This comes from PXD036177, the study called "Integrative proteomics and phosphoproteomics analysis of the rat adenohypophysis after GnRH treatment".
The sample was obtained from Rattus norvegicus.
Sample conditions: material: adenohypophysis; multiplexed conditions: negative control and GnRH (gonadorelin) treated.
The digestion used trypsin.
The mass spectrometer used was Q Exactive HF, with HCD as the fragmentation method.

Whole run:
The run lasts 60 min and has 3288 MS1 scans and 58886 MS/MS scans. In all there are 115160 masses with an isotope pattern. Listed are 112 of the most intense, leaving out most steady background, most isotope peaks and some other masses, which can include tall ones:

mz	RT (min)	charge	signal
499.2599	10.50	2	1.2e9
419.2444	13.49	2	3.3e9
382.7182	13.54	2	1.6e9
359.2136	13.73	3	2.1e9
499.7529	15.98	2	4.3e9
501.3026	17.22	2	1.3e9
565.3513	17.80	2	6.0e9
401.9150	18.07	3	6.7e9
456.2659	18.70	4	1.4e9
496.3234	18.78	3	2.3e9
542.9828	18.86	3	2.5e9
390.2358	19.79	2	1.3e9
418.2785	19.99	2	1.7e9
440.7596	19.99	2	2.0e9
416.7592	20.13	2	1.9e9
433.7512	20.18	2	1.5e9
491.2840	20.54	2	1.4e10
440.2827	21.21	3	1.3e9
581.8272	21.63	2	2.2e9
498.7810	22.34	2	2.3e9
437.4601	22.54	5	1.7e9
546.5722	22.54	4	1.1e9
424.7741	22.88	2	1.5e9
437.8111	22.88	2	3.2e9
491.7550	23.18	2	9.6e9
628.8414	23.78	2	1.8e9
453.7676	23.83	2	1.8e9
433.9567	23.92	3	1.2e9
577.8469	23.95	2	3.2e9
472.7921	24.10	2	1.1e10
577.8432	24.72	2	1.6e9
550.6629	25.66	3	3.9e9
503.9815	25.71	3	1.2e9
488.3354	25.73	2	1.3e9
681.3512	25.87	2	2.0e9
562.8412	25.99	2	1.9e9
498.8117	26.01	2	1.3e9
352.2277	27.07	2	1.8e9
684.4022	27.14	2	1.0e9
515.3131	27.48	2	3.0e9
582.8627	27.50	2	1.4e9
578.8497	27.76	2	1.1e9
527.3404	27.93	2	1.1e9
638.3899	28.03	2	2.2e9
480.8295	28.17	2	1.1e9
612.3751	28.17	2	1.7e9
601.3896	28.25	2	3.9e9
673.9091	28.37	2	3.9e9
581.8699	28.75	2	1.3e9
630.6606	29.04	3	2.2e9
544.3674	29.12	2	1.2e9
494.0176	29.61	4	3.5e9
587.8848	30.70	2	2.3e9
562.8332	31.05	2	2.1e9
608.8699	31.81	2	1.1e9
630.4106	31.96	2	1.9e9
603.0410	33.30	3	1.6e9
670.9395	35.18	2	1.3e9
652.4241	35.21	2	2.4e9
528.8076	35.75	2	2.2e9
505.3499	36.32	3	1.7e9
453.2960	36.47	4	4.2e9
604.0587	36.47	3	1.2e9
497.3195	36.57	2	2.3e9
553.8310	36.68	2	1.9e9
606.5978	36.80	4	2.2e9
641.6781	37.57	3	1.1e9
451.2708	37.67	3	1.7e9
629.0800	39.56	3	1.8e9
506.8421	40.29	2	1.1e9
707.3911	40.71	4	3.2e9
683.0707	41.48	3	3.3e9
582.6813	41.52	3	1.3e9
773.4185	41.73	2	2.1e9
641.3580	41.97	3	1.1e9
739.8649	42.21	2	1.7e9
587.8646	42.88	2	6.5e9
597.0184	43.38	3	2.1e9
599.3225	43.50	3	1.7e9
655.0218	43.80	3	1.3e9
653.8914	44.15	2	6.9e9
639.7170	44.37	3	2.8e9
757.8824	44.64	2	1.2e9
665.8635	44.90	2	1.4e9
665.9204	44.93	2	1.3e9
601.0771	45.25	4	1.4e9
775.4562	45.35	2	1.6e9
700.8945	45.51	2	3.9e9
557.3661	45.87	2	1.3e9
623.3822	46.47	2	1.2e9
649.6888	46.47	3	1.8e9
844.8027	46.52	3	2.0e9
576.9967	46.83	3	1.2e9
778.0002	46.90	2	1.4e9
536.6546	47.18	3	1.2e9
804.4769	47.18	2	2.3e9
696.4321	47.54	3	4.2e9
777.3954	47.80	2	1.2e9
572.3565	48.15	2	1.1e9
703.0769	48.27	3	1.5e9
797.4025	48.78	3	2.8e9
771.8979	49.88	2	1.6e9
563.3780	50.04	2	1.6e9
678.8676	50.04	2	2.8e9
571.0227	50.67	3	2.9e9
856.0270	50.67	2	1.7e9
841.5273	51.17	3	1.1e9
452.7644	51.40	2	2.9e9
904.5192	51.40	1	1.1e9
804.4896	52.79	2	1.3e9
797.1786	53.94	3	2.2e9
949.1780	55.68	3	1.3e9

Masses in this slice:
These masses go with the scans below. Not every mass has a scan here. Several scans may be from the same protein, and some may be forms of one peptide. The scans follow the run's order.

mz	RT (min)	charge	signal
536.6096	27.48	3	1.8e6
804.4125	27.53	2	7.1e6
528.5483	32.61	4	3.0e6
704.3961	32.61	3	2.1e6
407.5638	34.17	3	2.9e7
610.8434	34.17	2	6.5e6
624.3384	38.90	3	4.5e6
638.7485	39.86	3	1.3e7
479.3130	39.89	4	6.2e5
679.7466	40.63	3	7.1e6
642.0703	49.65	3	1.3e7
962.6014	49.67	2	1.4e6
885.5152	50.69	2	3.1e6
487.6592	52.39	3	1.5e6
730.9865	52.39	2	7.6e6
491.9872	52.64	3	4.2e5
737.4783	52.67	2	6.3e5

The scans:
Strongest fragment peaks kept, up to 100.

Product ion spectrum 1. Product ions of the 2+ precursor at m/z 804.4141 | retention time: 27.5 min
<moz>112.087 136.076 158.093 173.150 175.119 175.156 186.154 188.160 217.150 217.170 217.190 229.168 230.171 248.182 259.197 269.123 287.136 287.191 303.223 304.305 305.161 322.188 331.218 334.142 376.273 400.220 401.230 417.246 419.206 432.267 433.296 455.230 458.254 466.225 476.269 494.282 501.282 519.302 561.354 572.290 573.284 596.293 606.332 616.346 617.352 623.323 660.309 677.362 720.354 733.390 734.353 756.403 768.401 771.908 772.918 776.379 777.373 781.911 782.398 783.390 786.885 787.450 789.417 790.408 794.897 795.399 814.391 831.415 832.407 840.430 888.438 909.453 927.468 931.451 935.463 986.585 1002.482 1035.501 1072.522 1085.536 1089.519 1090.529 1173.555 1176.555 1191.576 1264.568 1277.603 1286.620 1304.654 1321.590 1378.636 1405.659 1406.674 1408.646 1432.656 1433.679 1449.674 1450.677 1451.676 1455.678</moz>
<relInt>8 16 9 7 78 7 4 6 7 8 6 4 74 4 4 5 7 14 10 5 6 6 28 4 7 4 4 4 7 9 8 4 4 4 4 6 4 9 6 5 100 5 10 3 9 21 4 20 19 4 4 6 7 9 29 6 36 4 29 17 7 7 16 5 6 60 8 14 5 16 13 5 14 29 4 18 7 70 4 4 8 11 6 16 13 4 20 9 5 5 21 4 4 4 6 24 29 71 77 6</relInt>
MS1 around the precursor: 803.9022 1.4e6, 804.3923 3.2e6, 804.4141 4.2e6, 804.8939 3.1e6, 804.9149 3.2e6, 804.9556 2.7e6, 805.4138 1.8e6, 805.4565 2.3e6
Peaks accounted for:
y1	175.12
y3	417.25
y6	768.40
y7	931.45
y7²⁺	466.23
y8	1002.48
y9	1089.52
y10	1176.56
y11	1277.60
b1	331.22
b2	432.27
b3	519.30
b4	606.33
b5	677.36
b6	840.43
b7	927.47
b8	1090.53
b9	1191.58
b10	1304.65
b11	1433.68
y1-NH3	158.09
y2-NH3	287.14
y3-NH3	400.22
b3-H2O	501.28
b7-H2O	909.45
b8-H2O	1072.52
b9-H2O	1173.56
a1	303.22
p-H2O²⁺	795.40
immonium R-NH3	112.09
immonium Y	136.08
cleaved tag	230.17
Proposed sequence: (tmt)-TTSSAYSYTLER
Conf.: 99%
Competing matches: n/a
From: Pyruvate dehydrogenase phosphatase regulatory subunit, mitochondrial (Pdpr, A0A8I5ZQQ3)

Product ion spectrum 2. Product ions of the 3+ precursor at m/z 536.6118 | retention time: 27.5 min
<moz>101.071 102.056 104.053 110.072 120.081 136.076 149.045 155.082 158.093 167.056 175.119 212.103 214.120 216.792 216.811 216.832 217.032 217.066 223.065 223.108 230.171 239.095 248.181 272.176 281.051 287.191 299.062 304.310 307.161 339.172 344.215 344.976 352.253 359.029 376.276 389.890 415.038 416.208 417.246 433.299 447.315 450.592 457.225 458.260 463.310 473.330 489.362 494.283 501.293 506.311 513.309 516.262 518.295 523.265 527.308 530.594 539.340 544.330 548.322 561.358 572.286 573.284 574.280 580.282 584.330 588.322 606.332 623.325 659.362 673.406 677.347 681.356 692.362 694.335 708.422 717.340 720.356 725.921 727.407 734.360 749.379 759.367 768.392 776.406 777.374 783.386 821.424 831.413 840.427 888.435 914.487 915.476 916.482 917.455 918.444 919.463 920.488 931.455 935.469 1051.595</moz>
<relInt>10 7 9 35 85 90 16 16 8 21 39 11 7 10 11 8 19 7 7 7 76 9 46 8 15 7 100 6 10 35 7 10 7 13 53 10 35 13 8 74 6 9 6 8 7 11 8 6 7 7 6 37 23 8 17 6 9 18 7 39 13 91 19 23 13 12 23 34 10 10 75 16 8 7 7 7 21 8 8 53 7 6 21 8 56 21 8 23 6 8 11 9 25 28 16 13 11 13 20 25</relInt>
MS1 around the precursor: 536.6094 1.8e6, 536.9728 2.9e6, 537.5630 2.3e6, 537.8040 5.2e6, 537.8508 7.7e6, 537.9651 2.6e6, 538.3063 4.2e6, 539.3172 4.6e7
The same neutral mass as scan 1, in a different charge state and at about the same time. Recurring here: that scan's b4, b6, y1, y3, y6 and y7.
Peaks accounted for:
y1	175.12
y3	417.25
y4	518.30
y5	681.36
y6	768.39
y7	931.46
b4	606.33
b6	840.43
y1-NH3	158.09
y7-H2O²⁺	457.23
b3-H2O	501.29
b4-H2O	588.32
b5-H2O	659.36
immonium E	102.06
immonium Y	136.08
cleaved tag	230.17
Proposed sequence: (tmt)-TTSSAYSYTLER
Conf.: 90%
Competing matches: n/a
From: Pyruvate dehydrogenase phosphatase regulatory subunit, mitochondrial (Pdpr, A0A8I5ZQQ3)

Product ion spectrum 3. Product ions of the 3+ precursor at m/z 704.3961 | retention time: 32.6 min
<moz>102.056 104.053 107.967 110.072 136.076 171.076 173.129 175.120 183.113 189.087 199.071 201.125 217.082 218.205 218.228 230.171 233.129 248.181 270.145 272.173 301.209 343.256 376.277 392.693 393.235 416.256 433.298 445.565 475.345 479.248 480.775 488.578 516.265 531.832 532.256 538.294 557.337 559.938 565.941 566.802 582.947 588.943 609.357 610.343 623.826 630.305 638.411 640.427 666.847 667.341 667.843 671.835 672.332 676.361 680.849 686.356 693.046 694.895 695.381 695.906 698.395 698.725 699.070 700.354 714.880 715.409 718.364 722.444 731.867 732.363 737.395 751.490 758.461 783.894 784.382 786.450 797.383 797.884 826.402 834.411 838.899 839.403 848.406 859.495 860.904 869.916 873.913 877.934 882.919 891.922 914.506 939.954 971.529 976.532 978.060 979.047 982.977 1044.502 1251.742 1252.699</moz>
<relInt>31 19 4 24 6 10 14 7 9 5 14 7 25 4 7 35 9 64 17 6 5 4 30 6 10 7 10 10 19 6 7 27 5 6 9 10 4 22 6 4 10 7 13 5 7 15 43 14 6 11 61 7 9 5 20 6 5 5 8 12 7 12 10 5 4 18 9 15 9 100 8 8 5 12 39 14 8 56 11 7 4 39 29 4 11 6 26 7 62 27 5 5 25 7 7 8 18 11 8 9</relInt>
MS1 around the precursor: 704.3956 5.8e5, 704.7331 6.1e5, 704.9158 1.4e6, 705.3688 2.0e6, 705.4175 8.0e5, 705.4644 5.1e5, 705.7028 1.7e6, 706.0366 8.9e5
Peaks accounted for:
y1	376.28
y2	475.35
y3	638.41
y4	751.49
y10²⁺	695.38
b3	609.36
b4	722.44
b5	859.50
b6²⁺	480.78
b7²⁺	538.29
b8²⁺	566.80
b9²⁺	623.83
b10²⁺	680.85
b11²⁺	737.40
y10-H2O²⁺	686.36
b10-H2O²⁺	671.84
b10-NH3²⁺	672.33
p-H2O³⁺	698.40
p-NH3³⁺	698.73
immonium E	102.06
immonium H	110.07
immonium Y	136.08
cleaved tag	230.17
Proposed sequence: (tmt)-HIELHTDGNNIYVK(tmt)
Conf.: 99%
Competing matches: n/a
From: Zinc finger protein 800 (Zfp800, A0A0G2JY61)

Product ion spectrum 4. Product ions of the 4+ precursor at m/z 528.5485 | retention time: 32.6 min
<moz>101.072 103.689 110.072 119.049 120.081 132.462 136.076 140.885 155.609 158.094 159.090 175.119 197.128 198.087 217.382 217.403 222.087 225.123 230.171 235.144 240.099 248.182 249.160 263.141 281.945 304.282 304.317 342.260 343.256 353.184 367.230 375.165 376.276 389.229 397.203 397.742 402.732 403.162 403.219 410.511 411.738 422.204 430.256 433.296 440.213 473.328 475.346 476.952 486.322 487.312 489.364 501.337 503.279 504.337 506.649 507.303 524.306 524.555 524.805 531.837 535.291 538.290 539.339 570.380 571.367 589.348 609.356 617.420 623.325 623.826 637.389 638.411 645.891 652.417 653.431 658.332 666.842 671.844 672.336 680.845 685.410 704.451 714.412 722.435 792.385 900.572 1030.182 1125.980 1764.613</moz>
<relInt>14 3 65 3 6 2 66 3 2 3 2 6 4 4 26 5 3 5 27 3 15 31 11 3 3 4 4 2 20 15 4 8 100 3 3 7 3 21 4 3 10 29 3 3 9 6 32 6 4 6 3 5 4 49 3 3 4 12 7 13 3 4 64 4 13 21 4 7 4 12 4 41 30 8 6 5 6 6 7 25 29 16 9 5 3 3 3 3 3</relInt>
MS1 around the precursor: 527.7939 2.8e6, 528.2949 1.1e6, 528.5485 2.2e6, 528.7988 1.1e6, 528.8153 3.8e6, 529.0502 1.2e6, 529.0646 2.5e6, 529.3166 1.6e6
The same neutral mass as scan 3, in a different charge state and at about the same time. Shared peaks include that scan's b3, b4, b7²⁺, b9²⁺, b10²⁺, y1, y2 and y3.
Peaks accounted for:
y1	376.28
y2	475.35
y3	638.41
b1	367.23
b3	609.36
b4	722.44
b5²⁺	430.26
b7²⁺	538.29
b9²⁺	623.83
b10²⁺	680.85
b10-H2O²⁺	671.84
b10-NH3²⁺	672.34
immonium H	110.07
immonium Y	136.08
cleaved tag	230.17
Proposed sequence: (tmt)-HIELHTDGNNIYVK(tmt)
Conf.: 99%
Competing matches: n/a
From: Zinc finger protein 800 (Zfp800, A0A0G2JY61)

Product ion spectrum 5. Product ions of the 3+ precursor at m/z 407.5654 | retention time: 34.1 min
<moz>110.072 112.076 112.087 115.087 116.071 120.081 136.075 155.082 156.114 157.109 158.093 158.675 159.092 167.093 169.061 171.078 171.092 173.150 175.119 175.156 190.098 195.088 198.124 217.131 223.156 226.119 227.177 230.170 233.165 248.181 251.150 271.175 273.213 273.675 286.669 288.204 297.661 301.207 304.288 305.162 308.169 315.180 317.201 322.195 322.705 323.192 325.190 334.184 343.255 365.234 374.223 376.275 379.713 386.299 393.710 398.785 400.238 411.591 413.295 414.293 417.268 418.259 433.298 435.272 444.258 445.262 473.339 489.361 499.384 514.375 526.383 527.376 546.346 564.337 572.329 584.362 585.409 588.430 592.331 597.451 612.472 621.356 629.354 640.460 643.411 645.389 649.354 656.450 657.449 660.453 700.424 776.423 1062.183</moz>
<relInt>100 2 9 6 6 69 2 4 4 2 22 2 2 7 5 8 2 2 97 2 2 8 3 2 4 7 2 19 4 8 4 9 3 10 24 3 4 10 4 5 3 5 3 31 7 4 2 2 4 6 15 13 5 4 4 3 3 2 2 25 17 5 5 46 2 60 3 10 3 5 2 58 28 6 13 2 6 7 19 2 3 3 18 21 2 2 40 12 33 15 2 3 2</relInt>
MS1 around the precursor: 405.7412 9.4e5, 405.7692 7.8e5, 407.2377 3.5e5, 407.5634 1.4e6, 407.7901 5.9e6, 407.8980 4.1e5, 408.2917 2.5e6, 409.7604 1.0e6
Peaks accounted for:
y1	175.12
y3	435.27
y4	572.33
y4²⁺	286.67
y5	629.35
y5²⁺	315.18
y6	776.42
b1	317.20
b2	374.22
b3	445.26
b4	592.33
b5	649.35
b6²⁺	393.71
y1-H2O	157.11
y1-NH3	158.09
y2-NH3	305.16
a3	417.27
a4	564.34
a5	621.36
GH-CO internal	167.09
GH internal	195.09
HL-CO internal	223.16
HL internal	251.15
immonium H	110.07
immonium R-NH3	112.09
immonium F	120.08
cleaved tag	230.17
Proposed sequence: (tmt)-SGAFGHLFR
Conf.: 99%
Competing matches: n/a
From: Tubulin beta-3 chain (Tubb3, Q4QRB4)

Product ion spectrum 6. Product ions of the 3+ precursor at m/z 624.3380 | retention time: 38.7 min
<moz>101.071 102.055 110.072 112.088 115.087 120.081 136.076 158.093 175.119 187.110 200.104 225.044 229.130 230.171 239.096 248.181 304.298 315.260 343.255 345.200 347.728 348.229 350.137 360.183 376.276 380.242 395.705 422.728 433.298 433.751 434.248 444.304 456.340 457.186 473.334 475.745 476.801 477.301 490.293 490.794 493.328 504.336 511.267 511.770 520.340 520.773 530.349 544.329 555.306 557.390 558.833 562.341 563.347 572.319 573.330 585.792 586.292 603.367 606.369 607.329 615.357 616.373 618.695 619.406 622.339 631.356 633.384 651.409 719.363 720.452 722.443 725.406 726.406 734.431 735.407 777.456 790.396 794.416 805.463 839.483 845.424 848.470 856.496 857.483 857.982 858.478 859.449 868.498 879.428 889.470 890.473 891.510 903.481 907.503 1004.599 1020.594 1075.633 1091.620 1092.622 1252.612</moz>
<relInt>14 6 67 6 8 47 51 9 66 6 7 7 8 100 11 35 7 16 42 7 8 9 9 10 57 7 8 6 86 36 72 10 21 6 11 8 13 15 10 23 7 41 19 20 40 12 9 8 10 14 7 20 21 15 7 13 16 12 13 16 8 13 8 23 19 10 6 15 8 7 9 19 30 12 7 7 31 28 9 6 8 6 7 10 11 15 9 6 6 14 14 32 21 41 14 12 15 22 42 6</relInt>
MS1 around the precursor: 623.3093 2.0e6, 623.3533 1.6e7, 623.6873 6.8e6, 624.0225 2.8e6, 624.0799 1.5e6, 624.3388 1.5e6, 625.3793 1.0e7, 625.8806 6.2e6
Peaks accounted for:
y1	376.28
y2	433.30
y4	619.41
y5	734.43
y6	805.46
b3	572.32
b4	719.36
b5	790.40
b6	903.48
b9	1252.61
b3-NH3	555.31
b6-CH4SO	839.48
a3	544.33
immonium Q	101.07
immonium Y	136.08
cleaved tag	230.17
Proposed sequence: (tmt)-VQN(deam)M(ox)ALYADVSGK(tmt)
Conf.: 80%
Competing matches: (tmt)-VQ(deam)NM(ox)ALYADVSGK(tmt) - 15%
The peaks do not settle the modification site.
From: Translocon-associated protein subunit delta (Ssr4, Q07984)

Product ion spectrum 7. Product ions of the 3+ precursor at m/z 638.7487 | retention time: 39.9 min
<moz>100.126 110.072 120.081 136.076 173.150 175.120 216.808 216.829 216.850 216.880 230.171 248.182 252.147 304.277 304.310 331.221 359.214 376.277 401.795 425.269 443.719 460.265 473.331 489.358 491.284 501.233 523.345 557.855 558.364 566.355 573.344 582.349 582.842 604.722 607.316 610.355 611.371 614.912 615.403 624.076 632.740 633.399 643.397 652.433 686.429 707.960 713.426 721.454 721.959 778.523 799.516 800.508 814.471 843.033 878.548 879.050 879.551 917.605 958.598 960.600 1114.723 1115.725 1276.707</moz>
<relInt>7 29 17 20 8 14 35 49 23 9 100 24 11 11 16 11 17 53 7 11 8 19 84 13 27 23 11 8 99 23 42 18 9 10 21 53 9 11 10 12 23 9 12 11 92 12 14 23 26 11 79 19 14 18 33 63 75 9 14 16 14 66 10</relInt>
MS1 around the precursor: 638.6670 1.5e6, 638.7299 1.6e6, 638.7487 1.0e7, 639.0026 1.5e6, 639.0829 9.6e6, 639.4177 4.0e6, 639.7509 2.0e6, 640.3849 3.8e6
Peaks accounted for:
y1	376.28
y2	473.33
y4	917.61
y6	1115.73
y6²⁺	558.36
y7²⁺	614.91
y10²⁺	778.52
b1	359.21
b2	460.27
b3	573.34
b4	686.43
b5	799.52
b9²⁺	721.45
b6-H2O	878.55
a1	331.22
p-H2O³⁺	632.74
PTSK(tmt) internal	643.40
cleaved tag	230.17
b9²⁺ M+1	721.96
Proposed sequence: (tmt)-ETLLIPTSK(tmt)PK(tmt)
Conf.: 99%
Competing matches: n/a
From: Lysine-specific demethylase PHF2 (Phf2, A0A8I5ZVJ1)

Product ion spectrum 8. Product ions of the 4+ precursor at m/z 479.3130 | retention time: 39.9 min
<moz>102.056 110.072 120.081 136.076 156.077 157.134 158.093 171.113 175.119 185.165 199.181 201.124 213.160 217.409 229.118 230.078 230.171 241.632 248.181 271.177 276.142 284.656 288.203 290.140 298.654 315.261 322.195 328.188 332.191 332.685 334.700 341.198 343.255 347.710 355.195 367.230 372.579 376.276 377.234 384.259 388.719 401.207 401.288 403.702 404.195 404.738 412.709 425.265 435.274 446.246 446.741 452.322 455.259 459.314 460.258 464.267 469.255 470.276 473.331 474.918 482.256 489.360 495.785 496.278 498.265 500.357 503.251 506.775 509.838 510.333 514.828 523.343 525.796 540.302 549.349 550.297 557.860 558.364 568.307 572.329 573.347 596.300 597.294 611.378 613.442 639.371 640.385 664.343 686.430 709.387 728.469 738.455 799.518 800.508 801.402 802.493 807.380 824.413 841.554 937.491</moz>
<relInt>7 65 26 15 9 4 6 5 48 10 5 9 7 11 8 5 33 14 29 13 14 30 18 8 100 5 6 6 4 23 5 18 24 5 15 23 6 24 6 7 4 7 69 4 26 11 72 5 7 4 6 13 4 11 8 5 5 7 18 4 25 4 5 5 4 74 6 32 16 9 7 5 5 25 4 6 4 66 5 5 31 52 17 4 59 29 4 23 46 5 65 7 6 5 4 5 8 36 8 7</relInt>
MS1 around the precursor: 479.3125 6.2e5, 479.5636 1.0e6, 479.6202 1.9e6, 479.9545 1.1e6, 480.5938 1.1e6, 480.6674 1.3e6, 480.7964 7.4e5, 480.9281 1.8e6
Same neutral mass as scan 7, at another charge and at about the same time. The peaks in common include scan 7's b2, b3, b4, b5, y1, y2 and y6²⁺.
Peaks accounted for:
y1	376.28
y2	473.33
y4²⁺	459.31
y5²⁺	509.84
y6²⁺	558.36
y6³⁺	372.58
b2	460.26
b3	573.35
b4	686.43
b5	799.52
immonium E	102.06
cleaved tag	230.17
Proposed sequence: (tmt)-ETLLIPTSK(tmt)PK(tmt)
Conf.: 90%
Competing matches: n/a
From: Lysine-specific demethylase PHF2 (Phf2, A0A8I5ZVJ1)

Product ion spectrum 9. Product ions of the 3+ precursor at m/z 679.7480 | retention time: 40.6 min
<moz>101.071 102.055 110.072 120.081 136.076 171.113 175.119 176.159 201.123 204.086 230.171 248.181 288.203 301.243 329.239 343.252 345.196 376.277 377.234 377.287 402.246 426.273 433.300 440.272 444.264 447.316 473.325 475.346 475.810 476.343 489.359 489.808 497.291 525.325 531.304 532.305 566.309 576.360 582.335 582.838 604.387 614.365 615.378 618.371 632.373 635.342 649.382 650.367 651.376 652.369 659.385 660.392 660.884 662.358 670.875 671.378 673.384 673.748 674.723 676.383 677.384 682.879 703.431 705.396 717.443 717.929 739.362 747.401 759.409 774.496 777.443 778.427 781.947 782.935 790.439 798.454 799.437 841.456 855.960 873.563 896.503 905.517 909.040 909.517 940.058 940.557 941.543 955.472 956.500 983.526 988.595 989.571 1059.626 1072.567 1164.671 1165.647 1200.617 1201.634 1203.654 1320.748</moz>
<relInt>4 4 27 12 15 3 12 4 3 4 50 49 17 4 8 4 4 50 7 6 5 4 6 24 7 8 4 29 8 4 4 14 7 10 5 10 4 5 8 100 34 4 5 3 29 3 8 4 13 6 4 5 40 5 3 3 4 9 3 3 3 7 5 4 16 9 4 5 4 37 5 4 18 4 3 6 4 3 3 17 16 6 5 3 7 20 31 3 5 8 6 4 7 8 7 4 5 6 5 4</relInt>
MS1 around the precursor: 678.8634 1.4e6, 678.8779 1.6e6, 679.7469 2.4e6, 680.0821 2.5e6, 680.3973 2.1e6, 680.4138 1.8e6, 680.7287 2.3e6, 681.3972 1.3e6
Peaks accounted for:
y1	376.28
y2	475.35
y3	604.39
y5	774.50
y6	873.56
y7	988.60
y8	1059.63
b3²⁺	440.27
b4²⁺	489.81
b5²⁺	525.33
b6	1164.67
b6²⁺	582.84
b7²⁺	632.37
b8²⁺	660.88
b10²⁺	781.95
b8-NH3²⁺	652.37
p-H2O³⁺	673.75
VA internal	171.11
immonium E	102.06
immonium Y	136.08
cleaved tag	230.17
Proposed sequence: (tmt)-K(tmt)YEVADVGIEVK(tmt)
Conf.: 99%
Competing matches: n/a
From: Zinc finger protein 800 (Zfp800, A0A0G2JY61)

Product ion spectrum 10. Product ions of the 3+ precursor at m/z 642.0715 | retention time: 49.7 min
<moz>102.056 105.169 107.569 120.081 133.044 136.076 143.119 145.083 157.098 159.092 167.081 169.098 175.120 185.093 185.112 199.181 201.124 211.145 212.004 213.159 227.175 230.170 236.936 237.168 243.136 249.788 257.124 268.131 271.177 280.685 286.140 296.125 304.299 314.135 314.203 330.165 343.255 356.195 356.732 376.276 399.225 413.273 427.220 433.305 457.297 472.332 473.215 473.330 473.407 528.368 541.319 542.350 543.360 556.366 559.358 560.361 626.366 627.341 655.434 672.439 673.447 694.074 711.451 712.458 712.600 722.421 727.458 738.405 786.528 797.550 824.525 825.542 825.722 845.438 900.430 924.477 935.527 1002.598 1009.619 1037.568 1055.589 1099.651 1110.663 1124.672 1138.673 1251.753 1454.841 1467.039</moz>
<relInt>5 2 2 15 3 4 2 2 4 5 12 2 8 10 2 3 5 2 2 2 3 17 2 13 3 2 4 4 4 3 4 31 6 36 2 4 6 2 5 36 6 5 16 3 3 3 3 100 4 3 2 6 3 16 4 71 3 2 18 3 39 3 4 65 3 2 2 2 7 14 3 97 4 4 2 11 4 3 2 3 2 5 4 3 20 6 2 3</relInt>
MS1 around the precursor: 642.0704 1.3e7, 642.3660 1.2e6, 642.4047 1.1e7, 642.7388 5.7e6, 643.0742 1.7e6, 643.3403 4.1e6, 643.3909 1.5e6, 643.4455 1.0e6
Peaks accounted for:
y1	376.28
y2	473.33
y2²⁺	237.17
y3	560.36
y3²⁺	280.69
y4	673.45
y5	786.53
y7	1002.60
y8	1099.65
b1	343.26
b2	457.30
b3	556.37
b4	655.43
b5	712.46
b6	825.54
b8	1009.62
b9	1138.67
b10	1251.75
y3-H2O	542.35
a3	528.37
a6	797.55
VG internal	157.10
PS-H2O internal	167.08
PS internal	185.09
II-CO internal	199.18
IS internal	201.12
IP internal	211.15
II internal	227.18
EI internal	243.14
PSE-H2O internal	296.13
PSE internal	314.14
SEI internal	330.17
IPSE internal	427.22
immonium E	102.06
cleaved tag	230.17
Proposed sequence: (tmt)-LNVVGIPSEIISPK(tmt)
Conf.: 99%
Competing matches: n/a
From: Pyruvate dehydrogenase phosphatase regulatory subunit, mitochondrial (Pdpr, A0A8I5ZQQ3)

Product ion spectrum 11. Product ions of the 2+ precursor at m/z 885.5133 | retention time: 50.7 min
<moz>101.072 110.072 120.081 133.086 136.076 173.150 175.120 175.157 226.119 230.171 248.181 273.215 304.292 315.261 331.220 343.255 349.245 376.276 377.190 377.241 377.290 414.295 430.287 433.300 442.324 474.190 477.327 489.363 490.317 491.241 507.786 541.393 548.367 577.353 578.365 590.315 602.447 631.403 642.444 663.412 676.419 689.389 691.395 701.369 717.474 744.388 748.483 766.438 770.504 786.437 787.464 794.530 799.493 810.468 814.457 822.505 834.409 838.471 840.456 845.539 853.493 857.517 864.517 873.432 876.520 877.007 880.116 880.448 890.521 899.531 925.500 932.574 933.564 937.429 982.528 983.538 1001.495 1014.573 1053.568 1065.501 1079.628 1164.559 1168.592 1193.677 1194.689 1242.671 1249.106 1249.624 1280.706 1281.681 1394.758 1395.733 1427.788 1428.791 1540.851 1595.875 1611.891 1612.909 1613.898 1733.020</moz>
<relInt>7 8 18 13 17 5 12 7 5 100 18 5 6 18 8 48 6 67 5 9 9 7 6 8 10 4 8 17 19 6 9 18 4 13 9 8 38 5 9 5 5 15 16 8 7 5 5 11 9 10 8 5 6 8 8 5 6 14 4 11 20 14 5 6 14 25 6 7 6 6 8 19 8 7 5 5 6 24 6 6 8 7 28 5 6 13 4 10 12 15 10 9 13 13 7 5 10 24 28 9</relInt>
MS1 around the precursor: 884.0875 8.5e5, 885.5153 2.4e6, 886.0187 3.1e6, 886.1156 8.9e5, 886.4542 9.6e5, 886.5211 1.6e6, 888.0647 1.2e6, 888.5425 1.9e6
Peaks accounted for:
y1	376.28
y2	489.36
y3	602.45
y4	717.47
y6	845.54
y7	932.57
y8	1079.63
y9	1193.68
y10	1280.71
y11	1427.79
b1	343.26
b2	490.32
b3	577.35
b4	691.40
b5	838.47
b6	925.50
b7	982.53
b8	1053.57
b9	1168.59
b10	1281.68
b11	1394.76
y5-H2O	770.50
a1	315.26
p-H2O²⁺	876.52
p-NH3²⁺	877.01
immonium F	120.08
cleaved tag	230.17
b7 M+1	983.54
y9 M+1	1194.69
y11 M+1	1428.79
Proposed sequence: (tmt)-LFSNFSGADLLK(tmt)
Conf.: 99%
Competing matches: n/a
From: Upstream-binding protein 1 (Ubp1, A0A8I6GFC7)

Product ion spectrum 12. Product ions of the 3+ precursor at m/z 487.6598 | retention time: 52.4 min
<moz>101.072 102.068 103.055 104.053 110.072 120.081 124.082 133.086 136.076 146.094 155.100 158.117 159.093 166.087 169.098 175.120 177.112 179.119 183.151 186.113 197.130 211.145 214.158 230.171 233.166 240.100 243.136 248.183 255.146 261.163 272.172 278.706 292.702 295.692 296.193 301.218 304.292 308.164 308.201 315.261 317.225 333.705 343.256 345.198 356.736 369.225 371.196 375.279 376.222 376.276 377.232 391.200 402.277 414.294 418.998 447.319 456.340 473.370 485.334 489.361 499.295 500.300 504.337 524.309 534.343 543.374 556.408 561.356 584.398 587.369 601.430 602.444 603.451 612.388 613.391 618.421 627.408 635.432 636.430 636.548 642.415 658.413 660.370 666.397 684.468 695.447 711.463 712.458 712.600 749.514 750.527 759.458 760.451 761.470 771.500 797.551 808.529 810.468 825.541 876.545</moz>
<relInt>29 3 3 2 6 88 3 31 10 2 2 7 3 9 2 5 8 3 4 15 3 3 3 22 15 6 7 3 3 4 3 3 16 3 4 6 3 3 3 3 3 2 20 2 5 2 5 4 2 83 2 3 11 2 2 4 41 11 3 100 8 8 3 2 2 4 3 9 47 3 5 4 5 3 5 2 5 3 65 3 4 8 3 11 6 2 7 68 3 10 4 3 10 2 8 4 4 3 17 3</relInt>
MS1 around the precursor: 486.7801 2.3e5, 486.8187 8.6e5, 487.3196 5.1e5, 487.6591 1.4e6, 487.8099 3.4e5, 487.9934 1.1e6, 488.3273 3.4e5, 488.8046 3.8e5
Peaks accounted for:
y1	376.28
y2	489.36
y3	636.43
y4	749.51
b1	343.26
b2	456.34
b3	584.40
b4	712.46
b5	825.54
y3-H2O	618.42
a1	315.26
a3	556.41
a5	797.55
immonium Q	101.07
immonium F	120.08
cleaved tag	230.17
Proposed sequence: (tmt)-LLQQLFLK(tmt)
Conf.: 99%
Competing matches: n/a
From: BRCA2 and CDKN1A interacting protein (Bccip, D3ZB65)

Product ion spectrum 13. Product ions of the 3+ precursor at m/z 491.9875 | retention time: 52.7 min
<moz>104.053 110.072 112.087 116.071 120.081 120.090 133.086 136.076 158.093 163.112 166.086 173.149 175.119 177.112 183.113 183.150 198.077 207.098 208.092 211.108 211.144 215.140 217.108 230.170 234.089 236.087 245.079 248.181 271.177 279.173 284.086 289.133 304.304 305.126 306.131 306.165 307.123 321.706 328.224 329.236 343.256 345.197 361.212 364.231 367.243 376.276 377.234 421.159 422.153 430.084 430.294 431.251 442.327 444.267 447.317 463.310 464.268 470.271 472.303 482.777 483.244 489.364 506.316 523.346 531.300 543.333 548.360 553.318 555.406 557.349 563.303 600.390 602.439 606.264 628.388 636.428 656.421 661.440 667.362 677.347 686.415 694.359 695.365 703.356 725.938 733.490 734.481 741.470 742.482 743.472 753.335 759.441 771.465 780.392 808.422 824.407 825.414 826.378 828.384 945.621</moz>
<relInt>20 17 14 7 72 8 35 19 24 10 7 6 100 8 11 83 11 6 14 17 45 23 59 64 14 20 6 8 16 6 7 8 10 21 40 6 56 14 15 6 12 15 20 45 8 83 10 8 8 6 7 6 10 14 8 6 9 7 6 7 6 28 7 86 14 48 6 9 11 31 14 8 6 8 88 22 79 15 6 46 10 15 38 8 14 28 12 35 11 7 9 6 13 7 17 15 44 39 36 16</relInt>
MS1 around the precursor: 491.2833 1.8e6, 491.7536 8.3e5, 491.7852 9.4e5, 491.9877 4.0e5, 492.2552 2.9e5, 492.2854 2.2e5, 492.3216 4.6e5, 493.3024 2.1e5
Peaks accounted for:
y1	376.28
y2	523.35
y3	636.43
y4	733.49
y4²⁺	367.24
b1	345.20
b2	444.27
b3	557.35
b4	628.39
b5	741.47
y2-NH3	506.32
a4	600.39
immonium F	120.08
cleaved tag	230.17
Proposed sequence: (tmt)-DVLALPIFK(tmt)
Conf.: 99%
Competing matches: n/a
From: Upstream-binding protein 1 (Ubp1, A0A8I6GFC7)

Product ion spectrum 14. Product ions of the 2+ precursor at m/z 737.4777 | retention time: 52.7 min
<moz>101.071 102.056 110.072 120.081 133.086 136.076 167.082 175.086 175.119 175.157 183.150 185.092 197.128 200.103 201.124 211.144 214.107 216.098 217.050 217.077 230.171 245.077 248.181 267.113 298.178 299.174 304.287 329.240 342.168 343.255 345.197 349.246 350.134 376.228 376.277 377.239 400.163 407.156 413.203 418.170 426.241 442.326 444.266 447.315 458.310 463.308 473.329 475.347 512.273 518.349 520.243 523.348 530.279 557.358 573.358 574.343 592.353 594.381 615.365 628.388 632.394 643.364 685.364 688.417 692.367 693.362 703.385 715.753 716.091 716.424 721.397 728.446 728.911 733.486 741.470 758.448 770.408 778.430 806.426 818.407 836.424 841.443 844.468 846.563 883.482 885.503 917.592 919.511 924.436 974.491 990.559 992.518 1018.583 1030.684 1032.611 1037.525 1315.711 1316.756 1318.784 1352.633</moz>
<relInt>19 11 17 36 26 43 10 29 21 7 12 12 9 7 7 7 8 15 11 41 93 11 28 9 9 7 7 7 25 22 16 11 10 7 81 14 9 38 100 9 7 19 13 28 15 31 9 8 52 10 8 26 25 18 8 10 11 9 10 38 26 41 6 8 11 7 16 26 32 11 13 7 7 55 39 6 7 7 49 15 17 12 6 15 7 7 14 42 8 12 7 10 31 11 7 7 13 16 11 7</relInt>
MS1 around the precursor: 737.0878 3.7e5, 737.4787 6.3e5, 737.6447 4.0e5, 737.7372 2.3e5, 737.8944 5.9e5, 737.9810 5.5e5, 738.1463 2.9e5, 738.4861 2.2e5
Same neutral mass as scan 13, at another charge and at about the same time. Shared peaks include that scan's b1, b2, b3, b4, b5, y1, y2 and y4.
Peaks accounted for:
y1	376.28
y2	523.35
y4	733.49
y5	846.56
y6	917.59
y7	1030.68
b1	345.20
b2	444.27
b3	557.36
b4	628.39
b5	741.47
immonium F	120.08
cleaved tag	230.17
Proposed sequence: (tmt)-DVLALPIFK(tmt)
Conf.: 99%
Competing matches: n/a
From: Upstream-binding protein 1 (Ubp1, A0A8I6GFC7)

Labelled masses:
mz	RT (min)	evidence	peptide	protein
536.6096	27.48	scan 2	(tmt)-TTSSAYSYTLER	Pdpr
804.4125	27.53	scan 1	(tmt)-TTSSAYSYTLER	Pdpr
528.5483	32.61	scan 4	(tmt)-HIELHTDGNNIYVK(tmt)	Zfp800
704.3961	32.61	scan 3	(tmt)-HIELHTDGNNIYVK(tmt)	Zfp800
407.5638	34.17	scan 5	(tmt)-SGAFGHLFR	Tubb3
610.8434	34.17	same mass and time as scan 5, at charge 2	(tmt)-SGAFGHLFR	Tubb3
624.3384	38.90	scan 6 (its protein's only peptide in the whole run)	(tmt)-VQN(deam)M(ox)ALYADVSGK(tmt) (site uncertain)	Ssr4 (rests on one peptide)
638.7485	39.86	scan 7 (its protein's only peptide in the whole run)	(tmt)-ETLLIPTSK(tmt)PK(tmt)	Phf2 (rests on one peptide)
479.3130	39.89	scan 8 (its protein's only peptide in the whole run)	(tmt)-ETLLIPTSK(tmt)PK(tmt)	Phf2 (rests on one peptide)
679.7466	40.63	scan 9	(tmt)-K(tmt)YEVADVGIEVK(tmt)	Zfp800
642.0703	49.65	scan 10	(tmt)-LNVVGIPSEIISPK(tmt)	Pdpr
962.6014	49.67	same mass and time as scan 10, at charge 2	(tmt)-LNVVGIPSEIISPK(tmt)	Pdpr
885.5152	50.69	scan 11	(tmt)-LFSNFSGADLLK(tmt)	Ubp1
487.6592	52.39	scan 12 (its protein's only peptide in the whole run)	(tmt)-LLQQLFLK(tmt)	Bccip (rests on one peptide)
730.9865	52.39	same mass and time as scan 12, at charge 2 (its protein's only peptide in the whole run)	(tmt)-LLQQLFLK(tmt)	Bccip (rests on one peptide)
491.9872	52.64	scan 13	(tmt)-DVLALPIFK(tmt)	Ubp1
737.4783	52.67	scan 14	(tmt)-DVLALPIFK(tmt)	Ubp1

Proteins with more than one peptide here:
- Scans 1, 2 and 10: 2 peptides of Pyruvate dehydrogenase phosphatase regulatory subunit, mitochondrial (Pdpr, A0A8I5ZQQ3). These scans cover residues 196-209 and 848-859 of its 928 residues.
- Scans 3, 4 and 9: 2 peptides of Zinc finger protein 800 (Zfp800, A0A0G2JY61). These scans cover residues 504-517 and 599-610 of its 717 residues.
- Scans 11, 13 and 14: 2 peptides of Upstream-binding protein 1 (Ubp1, A0A8I6GFC7). These scans cover residues 128-136 and 477-488 of its 629 residues.